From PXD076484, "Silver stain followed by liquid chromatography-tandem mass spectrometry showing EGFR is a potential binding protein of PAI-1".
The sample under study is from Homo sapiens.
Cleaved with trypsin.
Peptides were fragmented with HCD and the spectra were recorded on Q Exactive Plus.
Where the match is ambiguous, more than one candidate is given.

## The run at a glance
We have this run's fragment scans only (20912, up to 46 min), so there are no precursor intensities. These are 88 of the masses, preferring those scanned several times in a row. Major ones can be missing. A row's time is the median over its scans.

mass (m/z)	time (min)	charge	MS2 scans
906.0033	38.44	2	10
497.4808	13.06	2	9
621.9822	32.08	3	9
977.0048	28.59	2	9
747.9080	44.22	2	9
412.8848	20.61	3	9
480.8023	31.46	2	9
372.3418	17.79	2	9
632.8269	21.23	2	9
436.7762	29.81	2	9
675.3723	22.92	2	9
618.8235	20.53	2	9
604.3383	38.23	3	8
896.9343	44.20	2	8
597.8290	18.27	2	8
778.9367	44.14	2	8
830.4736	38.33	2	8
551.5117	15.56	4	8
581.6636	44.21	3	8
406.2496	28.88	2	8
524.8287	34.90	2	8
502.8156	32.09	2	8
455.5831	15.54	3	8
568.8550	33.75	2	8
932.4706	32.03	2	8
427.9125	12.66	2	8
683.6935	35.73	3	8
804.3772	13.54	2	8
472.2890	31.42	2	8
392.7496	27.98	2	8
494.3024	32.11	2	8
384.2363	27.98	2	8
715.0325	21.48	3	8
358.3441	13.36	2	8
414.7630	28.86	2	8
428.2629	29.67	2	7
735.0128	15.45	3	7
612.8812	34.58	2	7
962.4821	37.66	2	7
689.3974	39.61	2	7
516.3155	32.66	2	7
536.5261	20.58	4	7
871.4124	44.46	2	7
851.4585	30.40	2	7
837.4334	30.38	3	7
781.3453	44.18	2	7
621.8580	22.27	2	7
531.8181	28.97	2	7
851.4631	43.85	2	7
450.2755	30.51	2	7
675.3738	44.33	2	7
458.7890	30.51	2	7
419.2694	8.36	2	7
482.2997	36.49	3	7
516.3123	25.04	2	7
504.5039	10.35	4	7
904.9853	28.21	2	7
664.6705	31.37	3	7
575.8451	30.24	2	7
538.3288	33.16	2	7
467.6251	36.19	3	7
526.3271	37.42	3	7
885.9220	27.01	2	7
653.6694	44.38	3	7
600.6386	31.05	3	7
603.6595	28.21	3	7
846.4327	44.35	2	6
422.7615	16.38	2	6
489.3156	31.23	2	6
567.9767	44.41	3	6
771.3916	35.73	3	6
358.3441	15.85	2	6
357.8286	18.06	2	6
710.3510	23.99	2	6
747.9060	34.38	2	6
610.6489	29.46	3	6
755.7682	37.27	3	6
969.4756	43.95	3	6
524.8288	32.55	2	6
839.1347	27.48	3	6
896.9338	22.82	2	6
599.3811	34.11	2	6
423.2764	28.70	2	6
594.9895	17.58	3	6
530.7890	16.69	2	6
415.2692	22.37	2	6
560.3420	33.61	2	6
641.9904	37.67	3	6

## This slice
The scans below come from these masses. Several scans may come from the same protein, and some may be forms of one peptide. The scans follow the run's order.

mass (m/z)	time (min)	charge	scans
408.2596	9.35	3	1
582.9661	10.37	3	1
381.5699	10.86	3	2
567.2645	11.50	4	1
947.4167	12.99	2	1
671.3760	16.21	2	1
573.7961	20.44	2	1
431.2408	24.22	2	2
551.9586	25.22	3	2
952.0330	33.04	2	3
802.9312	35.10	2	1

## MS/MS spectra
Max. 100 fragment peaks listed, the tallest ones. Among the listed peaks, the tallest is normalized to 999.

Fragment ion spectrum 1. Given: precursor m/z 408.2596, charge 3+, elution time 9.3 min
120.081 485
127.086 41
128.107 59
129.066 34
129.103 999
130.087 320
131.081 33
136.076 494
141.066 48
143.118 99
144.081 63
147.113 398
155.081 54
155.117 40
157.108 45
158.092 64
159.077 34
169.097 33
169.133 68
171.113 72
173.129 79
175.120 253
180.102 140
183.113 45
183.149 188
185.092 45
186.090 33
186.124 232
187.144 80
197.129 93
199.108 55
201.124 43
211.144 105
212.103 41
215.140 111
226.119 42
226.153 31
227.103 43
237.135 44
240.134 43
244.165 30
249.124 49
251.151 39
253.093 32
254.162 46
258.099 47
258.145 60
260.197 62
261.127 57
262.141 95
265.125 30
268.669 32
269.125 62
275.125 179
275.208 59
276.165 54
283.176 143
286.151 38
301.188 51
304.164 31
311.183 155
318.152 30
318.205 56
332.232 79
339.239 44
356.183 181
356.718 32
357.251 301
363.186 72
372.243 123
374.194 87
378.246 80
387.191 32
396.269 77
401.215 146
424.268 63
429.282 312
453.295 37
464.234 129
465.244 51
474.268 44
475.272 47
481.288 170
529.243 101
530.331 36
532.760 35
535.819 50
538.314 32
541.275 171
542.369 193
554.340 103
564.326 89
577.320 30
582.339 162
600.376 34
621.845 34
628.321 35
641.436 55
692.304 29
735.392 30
Peaks accounted for: y1 +K (147.11) | y2 +I (260.20) | y3 +P (357.25) | y5 +GK (542.37) | y6 +V (641.44) | b2 +RP (254.16) | b3 +G (311.18) | b4 +I (424.27) | b5 +G (481.29) | b6 +T (582.34) | y1-H2O (129.10) | y1-NH3 (130.09) | y3-H2O (339.24) | b2-NH3 (237.14) | b6-H2O (564.33) | a4 (396.27) | a5 (453.30) | a6 (554.34) | internal-GTV-H2O (240.13) | internal-GTV (258.15) | internal-GKP (283.18)
Rank 1: RPGIGTVGKPIK (confidence 0.99)

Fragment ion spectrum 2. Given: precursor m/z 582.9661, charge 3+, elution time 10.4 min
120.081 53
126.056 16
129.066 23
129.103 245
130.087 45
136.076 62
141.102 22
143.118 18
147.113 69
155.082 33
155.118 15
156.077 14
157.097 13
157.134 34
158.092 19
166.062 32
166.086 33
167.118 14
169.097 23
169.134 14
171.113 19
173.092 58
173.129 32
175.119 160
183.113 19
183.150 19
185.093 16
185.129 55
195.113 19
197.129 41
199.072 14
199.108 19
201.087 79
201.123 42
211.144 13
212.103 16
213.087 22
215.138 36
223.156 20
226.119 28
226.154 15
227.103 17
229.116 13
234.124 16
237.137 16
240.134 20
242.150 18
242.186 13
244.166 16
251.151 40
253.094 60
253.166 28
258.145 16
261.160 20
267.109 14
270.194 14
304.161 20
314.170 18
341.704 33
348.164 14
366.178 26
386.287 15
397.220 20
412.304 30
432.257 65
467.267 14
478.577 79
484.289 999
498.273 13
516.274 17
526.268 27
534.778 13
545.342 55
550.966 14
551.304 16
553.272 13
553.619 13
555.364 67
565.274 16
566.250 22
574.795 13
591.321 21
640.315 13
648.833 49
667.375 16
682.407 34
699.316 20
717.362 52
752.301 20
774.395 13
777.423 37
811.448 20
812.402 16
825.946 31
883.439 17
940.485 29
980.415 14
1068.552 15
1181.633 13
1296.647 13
Peaks accounted for: y1 +R (175.12) | y2 +E (304.16) | y3 +K (432.26) | y4 +I (545.34) | y5 +H (682.41) | y5^2 (341.70) | y6 +E (811.45) | y7 +E (940.49) | y8 +Q (1068.55) | y8^2 (534.78) | y9 +L (1181.63) | y9^2 (591.32) | y10 +D (1296.65) | y10^2 (648.83) | y11^2 +H (717.36) | y11^3 (478.58) | y12^3 +I (516.27) | b2 +AE (201.09) | b3 +I (314.17) | b4^2 +H (226.12) | b5 +D (566.25) | y1-NH3 (158.09) | y6-H2O^2 (397.22) | y8-NH3^2 (526.27) | y10-NH3^2 (640.32) | a2 (173.09) | internal-IHD (366.18)
Rank 1: AEIHDLQEEHIKER (confidence 0.99)

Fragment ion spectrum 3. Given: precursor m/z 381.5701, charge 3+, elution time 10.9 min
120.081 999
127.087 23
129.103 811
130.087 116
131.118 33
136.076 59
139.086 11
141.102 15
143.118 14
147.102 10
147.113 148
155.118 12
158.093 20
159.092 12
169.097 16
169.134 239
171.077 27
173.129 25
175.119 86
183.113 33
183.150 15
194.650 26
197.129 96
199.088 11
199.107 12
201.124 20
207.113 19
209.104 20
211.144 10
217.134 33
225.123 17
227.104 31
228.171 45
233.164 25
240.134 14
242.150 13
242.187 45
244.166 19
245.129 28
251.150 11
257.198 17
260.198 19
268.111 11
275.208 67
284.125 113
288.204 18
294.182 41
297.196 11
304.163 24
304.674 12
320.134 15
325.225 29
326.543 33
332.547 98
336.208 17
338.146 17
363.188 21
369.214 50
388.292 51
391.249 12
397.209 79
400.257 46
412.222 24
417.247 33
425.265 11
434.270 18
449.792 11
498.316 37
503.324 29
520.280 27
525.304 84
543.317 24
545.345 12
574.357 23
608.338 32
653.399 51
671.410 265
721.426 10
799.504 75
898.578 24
Peaks accounted for: y1 +K (147.11) | y2 +K (275.21) | y3 +L (388.29) | y3^2 (194.65) | y4 +D (503.32) | y5 +A (574.36) | y6 +P (671.41) | y6^2 (336.21) | y7 +K (799.50) | y7^2 (400.26) | y8 +V (898.58) | y8^2 (449.79) | y9^2 +P (498.32) | y9^3 (332.55) | b2 +FP (245.13) | y1-H2O (129.10) | y1-NH3 (130.09) | y2-H2O (257.20) | y6-H2O (653.40) | y7-H2O^2 (391.25) | a2 (217.13) | internal-PA-CO (141.10) | internal-PA (169.10) | internal-PV-CO (169.13) | internal-PV (197.13) | internal-VK (228.17) | internal-LK (242.19) | internal-PAD (284.13) | internal-PVK (325.23) | internal-PADL (397.21) | internal-KPAD (412.22) | internal-PADLK (525.30) | internal-PVKPAD (608.34) | Imm-F (120.08)
Rank 1: FPVKPADLKK (confidence 0.99)

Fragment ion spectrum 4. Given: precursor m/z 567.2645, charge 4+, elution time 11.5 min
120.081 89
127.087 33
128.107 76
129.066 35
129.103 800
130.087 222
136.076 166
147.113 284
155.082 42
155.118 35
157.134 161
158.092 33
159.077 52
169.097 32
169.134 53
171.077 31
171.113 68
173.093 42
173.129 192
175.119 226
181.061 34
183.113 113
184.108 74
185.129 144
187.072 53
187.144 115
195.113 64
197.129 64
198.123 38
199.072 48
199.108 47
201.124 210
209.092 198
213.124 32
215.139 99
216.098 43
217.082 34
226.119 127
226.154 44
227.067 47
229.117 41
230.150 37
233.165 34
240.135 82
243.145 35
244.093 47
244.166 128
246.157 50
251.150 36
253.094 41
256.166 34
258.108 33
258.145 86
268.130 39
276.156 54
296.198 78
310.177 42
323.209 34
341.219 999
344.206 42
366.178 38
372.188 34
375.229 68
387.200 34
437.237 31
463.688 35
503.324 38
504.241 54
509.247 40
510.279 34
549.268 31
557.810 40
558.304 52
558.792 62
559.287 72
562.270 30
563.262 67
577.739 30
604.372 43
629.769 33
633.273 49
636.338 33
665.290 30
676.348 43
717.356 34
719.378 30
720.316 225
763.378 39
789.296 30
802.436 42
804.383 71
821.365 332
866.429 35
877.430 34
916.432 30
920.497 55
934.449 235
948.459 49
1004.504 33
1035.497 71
Peaks accounted for: y1 +K (147.11) | y2 +E (276.16) | y3 +V (375.23) | y4 +K (503.32) | y5 +T (604.37) | y7 +DM[Oxidation] (866.43) | y10^2 +DAA (562.27) | b2 +NK (243.15) | b3 +E (372.19) | b10^2 (629.77) | b11^2 +A (665.29) | y1-H2O (129.10) | y1-NH3 (130.09) | y2-H2O (258.15) | y7-CH4SO (802.44) | b2-NH3 (226.12) | Imm-Y (136.08)
Rank 1: NKEDQYDHLDAADM[Oxidation]TKVEK (confidence 0.99)
Looks chimeric with: VTLTSEEEAR (2+, m/z 567.79): y1 (175.12) | b2 (201.12) | y2 (246.16) | y4 (504.24) | y6 (720.32) | y7 (821.37) | y8 (934.45) | y9 (1035.50)

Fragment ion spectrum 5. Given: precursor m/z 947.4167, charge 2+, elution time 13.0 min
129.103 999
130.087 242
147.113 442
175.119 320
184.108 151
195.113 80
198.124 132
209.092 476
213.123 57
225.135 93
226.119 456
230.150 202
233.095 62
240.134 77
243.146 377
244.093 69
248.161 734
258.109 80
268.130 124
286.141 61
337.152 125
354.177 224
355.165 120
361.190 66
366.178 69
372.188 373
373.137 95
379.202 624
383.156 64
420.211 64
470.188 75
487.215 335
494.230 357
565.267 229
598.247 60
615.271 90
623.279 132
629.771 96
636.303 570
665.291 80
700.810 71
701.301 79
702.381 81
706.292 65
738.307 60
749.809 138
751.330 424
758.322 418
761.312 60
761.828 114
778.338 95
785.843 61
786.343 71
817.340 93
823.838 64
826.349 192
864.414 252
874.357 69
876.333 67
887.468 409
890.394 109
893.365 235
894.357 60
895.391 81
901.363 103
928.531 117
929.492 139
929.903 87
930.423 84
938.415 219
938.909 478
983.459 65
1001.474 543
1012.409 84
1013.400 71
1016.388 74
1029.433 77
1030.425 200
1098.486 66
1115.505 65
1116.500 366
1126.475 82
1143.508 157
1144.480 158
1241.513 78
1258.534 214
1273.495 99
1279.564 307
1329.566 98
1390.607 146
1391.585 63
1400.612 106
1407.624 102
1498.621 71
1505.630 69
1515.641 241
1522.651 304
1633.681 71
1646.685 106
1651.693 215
Against scan 4, the neutral mass is about 372.21 Da lighter. Shared peaks include that scan's b2, b3, b10^2, b11^2 and y1. Shifted by that mass: that scan's y7 to 494.23 (y4 here).
Peaks accounted for: y1 +K (147.11) | y2 +T (248.16) | y3 +M (379.20) | y4 +D (494.23) | y5 +A (565.27) | y6 +A (636.30) | y7 +D (751.33) | y8 +L (864.41) | y9 +H (1001.47) | y10 +D (1116.50) | y11 +Y (1279.56) | y12 +Q (1407.62) | y13 +D (1522.65) | y13^2 (761.83) | y14 +E (1651.69) | y14^2 (826.35) | y15^2 +K (890.39) | b2 +NK (243.15) | b3 +E (372.19) | b4 +D (487.22) | b5 +Q (615.27) | b6 +Y (778.34) | b7 +D (893.37) | b8 +H (1030.43) | b9 +L (1143.51) | b10 +D (1258.53) | b10^2 (629.77) | b11 +A (1329.57) | b11^2 (665.29) | b12 +A (1400.61) | b12^2 (700.81) | b13 +D (1515.64) | b13^2 (758.32) | b14 +M (1646.69) | b14^2 (823.84) | y1-H2O (129.10) | y1-NH3 (130.09) | y2-H2O (230.15) | y3-H2O (361.19) | y9-H2O (983.46) | y10-H2O (1098.49) | y12-NH3 (1390.61) | y13-NH3 (1505.63) | y14-H2O (1633.68) | y14-H2O^2 (817.34) | b2-H2O (225.14) | b2-NH3 (226.12) | b3-H2O (354.18) | b3-NH3 (355.17) | b4-NH3 (470.19) | b5-NH3 (598.25) | b6-NH3 (761.31) | b7-NH3 (876.33) | b8-H2O (1012.41) | b8-NH3 (1013.40) | b9-NH3 (1126.48) | b10-NH3 (1241.51) | b13-NH3 (1498.62) | b13-NH3^2 (749.81) | p-H2O^2 (938.42) | p-NH3^2 (938.91) | internal-MT (233.10) | internal-DQ (244.09) | internal-DAA (258.11) | internal-DHL (366.18) | internal-EDQ (373.14)
Rank 1: NKEDQYDHLDAADMTK (confidence 0.99)

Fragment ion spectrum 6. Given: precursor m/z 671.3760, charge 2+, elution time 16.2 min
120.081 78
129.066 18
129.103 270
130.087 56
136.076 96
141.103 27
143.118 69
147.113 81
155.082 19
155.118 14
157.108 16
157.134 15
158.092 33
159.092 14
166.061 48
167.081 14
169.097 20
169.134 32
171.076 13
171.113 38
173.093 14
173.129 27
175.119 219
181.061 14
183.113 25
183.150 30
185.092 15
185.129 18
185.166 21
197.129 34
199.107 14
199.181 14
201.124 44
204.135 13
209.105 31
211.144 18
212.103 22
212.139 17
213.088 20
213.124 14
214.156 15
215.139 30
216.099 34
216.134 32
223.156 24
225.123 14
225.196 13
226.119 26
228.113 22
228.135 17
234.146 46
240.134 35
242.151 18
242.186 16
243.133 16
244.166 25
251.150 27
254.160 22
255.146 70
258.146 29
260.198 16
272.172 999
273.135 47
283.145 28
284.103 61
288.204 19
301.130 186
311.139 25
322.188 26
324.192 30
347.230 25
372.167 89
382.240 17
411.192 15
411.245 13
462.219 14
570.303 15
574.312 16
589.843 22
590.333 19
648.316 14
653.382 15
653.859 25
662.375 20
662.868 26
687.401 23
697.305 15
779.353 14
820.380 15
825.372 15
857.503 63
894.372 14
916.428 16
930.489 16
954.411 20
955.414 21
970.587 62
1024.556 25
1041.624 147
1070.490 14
Peaks accounted for: y1 +R (175.12) | y3 +HV (411.25) | y4 +Y (574.31) | y5 +L (687.40) | y7 +GL (857.50) | y8 +L (970.59) | y9 +A (1041.62) | y10^2 +H (589.84) | b2 +YH (301.13) | b3 +A (372.17) | y1-H2O (157.11) | y1-NH3 (158.09) | a2 (273.14) | p-H2O^2 (662.38) | p-NH3^2 (662.87) | internal-ALG (242.15) | internal-HAL (322.19) | Imm-Y (136.08)
Rank 1: YHALGLLYHVR (confidence 0.99)

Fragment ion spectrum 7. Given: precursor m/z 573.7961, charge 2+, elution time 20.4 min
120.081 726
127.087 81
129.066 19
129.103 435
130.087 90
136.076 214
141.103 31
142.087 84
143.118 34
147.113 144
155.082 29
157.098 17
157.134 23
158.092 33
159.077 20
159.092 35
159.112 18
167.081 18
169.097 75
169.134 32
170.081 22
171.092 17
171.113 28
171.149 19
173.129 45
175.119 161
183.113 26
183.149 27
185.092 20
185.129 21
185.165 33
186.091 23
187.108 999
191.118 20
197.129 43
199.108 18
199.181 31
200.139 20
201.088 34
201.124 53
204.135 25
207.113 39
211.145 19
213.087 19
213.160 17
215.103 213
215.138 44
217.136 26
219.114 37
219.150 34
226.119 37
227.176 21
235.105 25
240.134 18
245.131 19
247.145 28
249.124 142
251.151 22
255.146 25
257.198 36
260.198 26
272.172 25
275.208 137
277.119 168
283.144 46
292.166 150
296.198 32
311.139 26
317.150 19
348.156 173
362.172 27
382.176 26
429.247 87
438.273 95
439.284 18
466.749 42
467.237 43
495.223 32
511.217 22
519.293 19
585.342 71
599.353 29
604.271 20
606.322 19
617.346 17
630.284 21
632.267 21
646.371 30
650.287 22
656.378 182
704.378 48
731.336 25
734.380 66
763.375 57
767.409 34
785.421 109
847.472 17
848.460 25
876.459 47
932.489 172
Peaks accounted for: y1 +K (147.11) | y2 +K (275.21) | y3 +Y (438.27) | y4 +F (585.34) | y5 +A (656.38) | y6 +E (785.42) | y7 +F (932.49) | y7^2 (466.75) | b2 +DV (215.10) | b3 +F (362.17) | y1-H2O (129.10) | y1-NH3 (130.09) | y2-H2O (257.20) | y6-H2O (767.41) | a2 (187.11) | internal-AF-CO (191.12) | internal-EA (201.09) | internal-AF (219.11) | internal-VF-CO (219.15) | internal-VF (247.15) | internal-FE-CO (249.12) | internal-FE (277.12) | internal-FY-CO (283.14) | internal-YK (292.17) | internal-FY (311.14) | internal-FEA (348.16) | internal-AFY (382.18) | internal-FEAF (495.22) | internal-EAFY (511.22) | Imm-F (120.08) | Imm-Y (136.08)
Rank 1: DVFEAFYKK (confidence 0.99)

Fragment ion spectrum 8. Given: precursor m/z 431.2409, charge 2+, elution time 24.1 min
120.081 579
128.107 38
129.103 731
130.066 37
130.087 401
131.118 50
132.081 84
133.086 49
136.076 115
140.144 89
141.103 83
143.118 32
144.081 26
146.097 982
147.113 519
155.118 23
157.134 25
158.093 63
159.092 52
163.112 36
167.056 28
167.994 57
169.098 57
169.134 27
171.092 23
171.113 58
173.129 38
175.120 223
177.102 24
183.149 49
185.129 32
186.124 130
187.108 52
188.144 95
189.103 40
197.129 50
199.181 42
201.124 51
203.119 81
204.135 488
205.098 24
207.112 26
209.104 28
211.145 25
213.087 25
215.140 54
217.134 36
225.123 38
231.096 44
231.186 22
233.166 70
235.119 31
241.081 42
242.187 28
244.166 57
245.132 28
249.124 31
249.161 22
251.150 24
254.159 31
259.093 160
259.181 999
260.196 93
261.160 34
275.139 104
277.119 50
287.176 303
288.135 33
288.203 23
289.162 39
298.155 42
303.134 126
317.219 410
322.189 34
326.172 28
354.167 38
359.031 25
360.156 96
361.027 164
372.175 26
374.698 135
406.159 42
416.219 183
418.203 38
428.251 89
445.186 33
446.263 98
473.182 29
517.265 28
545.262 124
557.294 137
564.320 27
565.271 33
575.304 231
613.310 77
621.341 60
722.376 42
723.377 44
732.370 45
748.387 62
Peaks accounted for: y1 +K (147.11) | y2 +G (204.14) | y3 +L (317.22) | y4 +E (446.26) | y5 +E (575.30) | y6 +F (722.38) | b2 +[Delta:H(2)C(2)]-LF (287.18) | b3 +E (416.22) | b4 +E (545.26) | y1-H2O (129.10) | y1-NH3 (130.09) | y2-H2O (186.12) | y2-NH3 (187.11) | y4-H2O (428.25) | y5-H2O (557.29) | a2 (259.18) | a4 (517.27) | internal-LG-CO (143.12) | internal-LG (171.11) | internal-EE-CO (231.10) | internal-EE-H2O (241.08) | internal-FE-CO (249.12) | internal-EE (259.09) | internal-FE (277.12) | internal-EEL-H2O (354.17) | internal-EEL (372.18) | internal-FEE (406.16) | Imm-F (120.08)
Rank 1: [Delta:H(2)C(2)]-LFEELGK (confidence 0.90)

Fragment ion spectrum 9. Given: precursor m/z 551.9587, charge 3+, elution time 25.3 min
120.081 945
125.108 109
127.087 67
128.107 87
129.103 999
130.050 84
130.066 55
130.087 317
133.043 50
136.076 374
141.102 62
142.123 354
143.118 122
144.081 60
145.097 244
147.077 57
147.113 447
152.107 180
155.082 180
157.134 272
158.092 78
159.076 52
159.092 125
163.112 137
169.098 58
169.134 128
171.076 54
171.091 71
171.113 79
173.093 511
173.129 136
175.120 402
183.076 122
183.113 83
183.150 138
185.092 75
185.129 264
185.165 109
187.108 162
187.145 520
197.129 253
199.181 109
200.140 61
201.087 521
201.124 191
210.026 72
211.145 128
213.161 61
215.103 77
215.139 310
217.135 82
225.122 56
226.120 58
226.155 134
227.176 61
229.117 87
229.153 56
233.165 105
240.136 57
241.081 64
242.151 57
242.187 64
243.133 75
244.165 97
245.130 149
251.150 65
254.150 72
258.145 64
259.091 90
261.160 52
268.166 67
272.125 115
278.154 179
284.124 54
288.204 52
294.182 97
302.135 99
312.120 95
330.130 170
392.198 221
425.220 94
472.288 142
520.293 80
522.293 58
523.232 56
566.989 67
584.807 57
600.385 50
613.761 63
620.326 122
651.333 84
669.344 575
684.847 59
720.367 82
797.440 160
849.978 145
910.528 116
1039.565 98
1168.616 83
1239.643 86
Peaks accounted for: y1 +K (147.11) | y2 +M (278.15) | y3 +F (425.22) | y5 +PF (669.34) | y6 +K (797.44) | y7 +L (910.53) | y8 +E (1039.57) | y9 +E (1168.62) | y9^2 (584.81) | y10 +A (1239.64) | y10^2 (620.33) | y11^2 +E (684.85) | y12^2 +A (720.37) | b2 +LT (215.14) | y1-H2O (129.10) | y1-NH3 (130.09) | b2-H2O (197.13) | b3-H2O (268.17) | a2 (187.15) | internal-AEA (272.13) | internal-TAE-H2O (284.12) | internal-TAE (302.14) | internal-EAE-H2O (312.12) | internal-EAE (330.13) | internal-PFF (392.20) | internal-KPFF (520.29) | Imm-F (120.08)
Rank 1: LTAEAEELKPFFMK (confidence 0.99)

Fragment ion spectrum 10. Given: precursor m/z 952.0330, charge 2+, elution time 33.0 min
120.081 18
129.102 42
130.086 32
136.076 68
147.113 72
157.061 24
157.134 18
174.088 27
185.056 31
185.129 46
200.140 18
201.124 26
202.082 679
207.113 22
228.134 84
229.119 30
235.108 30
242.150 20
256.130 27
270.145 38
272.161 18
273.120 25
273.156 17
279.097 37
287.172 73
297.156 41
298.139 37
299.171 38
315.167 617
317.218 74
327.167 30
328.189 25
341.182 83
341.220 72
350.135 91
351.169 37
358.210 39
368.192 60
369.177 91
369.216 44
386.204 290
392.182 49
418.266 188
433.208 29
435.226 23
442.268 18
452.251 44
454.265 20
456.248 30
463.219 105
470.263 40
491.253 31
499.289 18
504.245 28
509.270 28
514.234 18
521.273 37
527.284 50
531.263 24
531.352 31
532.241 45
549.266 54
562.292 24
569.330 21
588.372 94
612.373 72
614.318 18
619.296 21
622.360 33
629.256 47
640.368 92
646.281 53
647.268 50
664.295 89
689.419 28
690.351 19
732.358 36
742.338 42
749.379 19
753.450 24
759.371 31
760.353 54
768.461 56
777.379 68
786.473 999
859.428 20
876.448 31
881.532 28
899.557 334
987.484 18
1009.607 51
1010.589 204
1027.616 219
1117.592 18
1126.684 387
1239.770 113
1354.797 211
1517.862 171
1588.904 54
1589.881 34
Peaks accounted for: y1 +K (147.11) | y3 +GI (317.22) | y4 +T (418.27) | y5 +L (531.35) | y6 +G (588.37) | y7 +T (689.42) | y8 +P (786.47) | y9 +L (899.56) | y10 +Q (1027.62) | y11 +V (1126.68) | y12 +I (1239.77) | y13 +D (1354.80) | y14 +Y (1517.86) | y15 +A (1588.90) | b2 +SN (202.08) | b3 +L (315.17) | b4 +A (386.20) | b5 +Y (549.27) | b6 +D (664.30) | b7 +I (777.38) | b8 +V (876.45) | b10 +QL (1117.59) | y1-H2O (129.10) | y1-NH3 (130.09) | y8-H2O (768.46) | y10-H2O (1009.61) | y10-NH3 (1010.59) | b2-NH3 (185.06) | b3-H2O (297.16) | b3-NH3 (298.14) | b4-H2O (368.19) | b4-NH3 (369.18) | b5-NH3 (532.24) | b6-H2O (646.28) | b6-NH3 (647.27) | b7-H2O (759.37) | b7-NH3 (760.35) | b8-NH3 (859.43) | b9-NH3 (987.48) | a2 (174.09) | a3 (287.17) | a4 (358.21) | a5 (521.27) | a7 (749.38) | internal-LA-CO (157.13) | internal-LA (185.13) | internal-NL-CO (200.14) | internal-DI-CO (201.12) | internal-AY-CO (207.11) | internal-NL (228.13) | internal-DI (229.12) | internal-AY (235.11) | internal-QL (242.15) | internal-PTG (256.13) | internal-TGL (272.16) | internal-YD (279.10) | internal-NLA (299.17) | internal-DIV (328.19) | internal-IVQ (341.22) | internal-AYD (350.14) | internal-LPTG (369.22) | internal-YDI (392.18) | internal-DIVQ (456.25) | internal-LAYD (463.22) | internal-PTGLT (470.26) | internal-YDIV (491.25) | internal-PTGLTG (527.28) | Imm-Y (136.08)
Rank 1: SNLAYDIVQLPTGLTGIK (confidence 0.99)

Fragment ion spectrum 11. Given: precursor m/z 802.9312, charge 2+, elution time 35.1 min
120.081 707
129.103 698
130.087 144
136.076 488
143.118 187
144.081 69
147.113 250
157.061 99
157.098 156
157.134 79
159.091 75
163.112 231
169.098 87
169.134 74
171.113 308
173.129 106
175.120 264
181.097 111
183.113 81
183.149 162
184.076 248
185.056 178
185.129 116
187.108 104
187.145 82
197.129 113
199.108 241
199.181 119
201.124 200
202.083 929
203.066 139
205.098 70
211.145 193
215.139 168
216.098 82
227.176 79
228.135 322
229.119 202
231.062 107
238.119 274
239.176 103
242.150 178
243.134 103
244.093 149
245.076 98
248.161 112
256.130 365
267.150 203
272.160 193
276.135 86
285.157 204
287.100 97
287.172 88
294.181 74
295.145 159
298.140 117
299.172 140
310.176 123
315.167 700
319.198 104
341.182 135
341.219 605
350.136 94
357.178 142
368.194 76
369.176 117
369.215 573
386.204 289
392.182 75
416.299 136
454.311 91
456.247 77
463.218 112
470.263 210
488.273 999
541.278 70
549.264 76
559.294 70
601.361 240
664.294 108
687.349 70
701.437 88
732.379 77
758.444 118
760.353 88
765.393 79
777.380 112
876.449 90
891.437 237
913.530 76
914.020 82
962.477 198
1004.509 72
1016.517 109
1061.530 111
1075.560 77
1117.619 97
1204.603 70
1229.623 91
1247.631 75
Relative to scan 10, this peptide measures about 298.20 Da lighter. The peaks in common include that scan's b2, b3, b4, b5, b6, b7 and b8. Moved by the same mass: scan 10's y8 to 488.27 (y5 here), y9 to 601.36 (y6 here).
Peaks accounted for: y5 (488.27) | y6 +L (601.36) | b2 +SN (202.08) | b3 +L (315.17) | b4 +A (386.20) | b5 +Y (549.26) | b6 +D (664.29) | b7 +I (777.38) | b8 +V (876.45) | b9 +Q (1004.51) | y2-H2O (215.14) | y3-H2O (272.16) | y5-H2O (470.26) | b2-NH3 (185.06) | b3-NH3 (298.14) | b4-H2O (368.19) | b4-NH3 (369.18) | b7-NH3 (760.35) | a3 (287.17) | internal-PTG-H2O (238.12) | internal-PTG (256.13) | internal-NLA (299.17) | internal-IVQ (341.22) | internal-AYD (350.14) | internal-LPTG (369.22) | internal-YDI (392.18) | internal-DIVQ (456.25) | internal-LAYD (463.22) | Imm-Y (136.08)
Rank 1: SNLAYDIVQLPTGLT (confidence 0.99)

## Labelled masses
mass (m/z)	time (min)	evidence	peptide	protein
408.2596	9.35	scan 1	RPGIGTVGKPIK	AGO1
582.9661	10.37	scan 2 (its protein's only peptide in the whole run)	AEIHDLQEEHIKER	KIF3B (rests on one peptide)
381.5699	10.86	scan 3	FPVKPADLKK	CUL4B
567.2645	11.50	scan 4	NKEDQYDHLDAADM[Oxidation]TKVEK	HSPA4
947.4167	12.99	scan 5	NKEDQYDHLDAADMTK	HSPA4
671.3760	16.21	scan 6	YHALGLLYHVR	COPG1
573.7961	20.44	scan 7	DVFEAFYKK	CUL4B (or a close relative)
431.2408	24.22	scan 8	[Delta:H(2)C(2)]-LFEELGK	HSPA4 (or a close relative)
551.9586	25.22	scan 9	LTAEAEELKPFFMK	SOAT1
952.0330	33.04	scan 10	SNLAYDIVQLPTGLTGIK	HSPA4
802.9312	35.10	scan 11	SNLAYDIVQLPTGLT	HSPA4

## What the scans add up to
- Scans 3 and 7: 2 peptides of Cullin-4B (CUL4B, Q13620). These scans cover residues 601-609 and 879-888 of its 913 residues. 1 of the peptides could also come from a close relative.
- Scans 4, 5, 8, 10 and 11: 5 peptides of Heat shock 70 kDa protein 4 (HSPA4, P34932). These scans cover residues 85-102, 698-704 and 718-736 of its 840 residues. 1 of the peptides could also come from a close relative.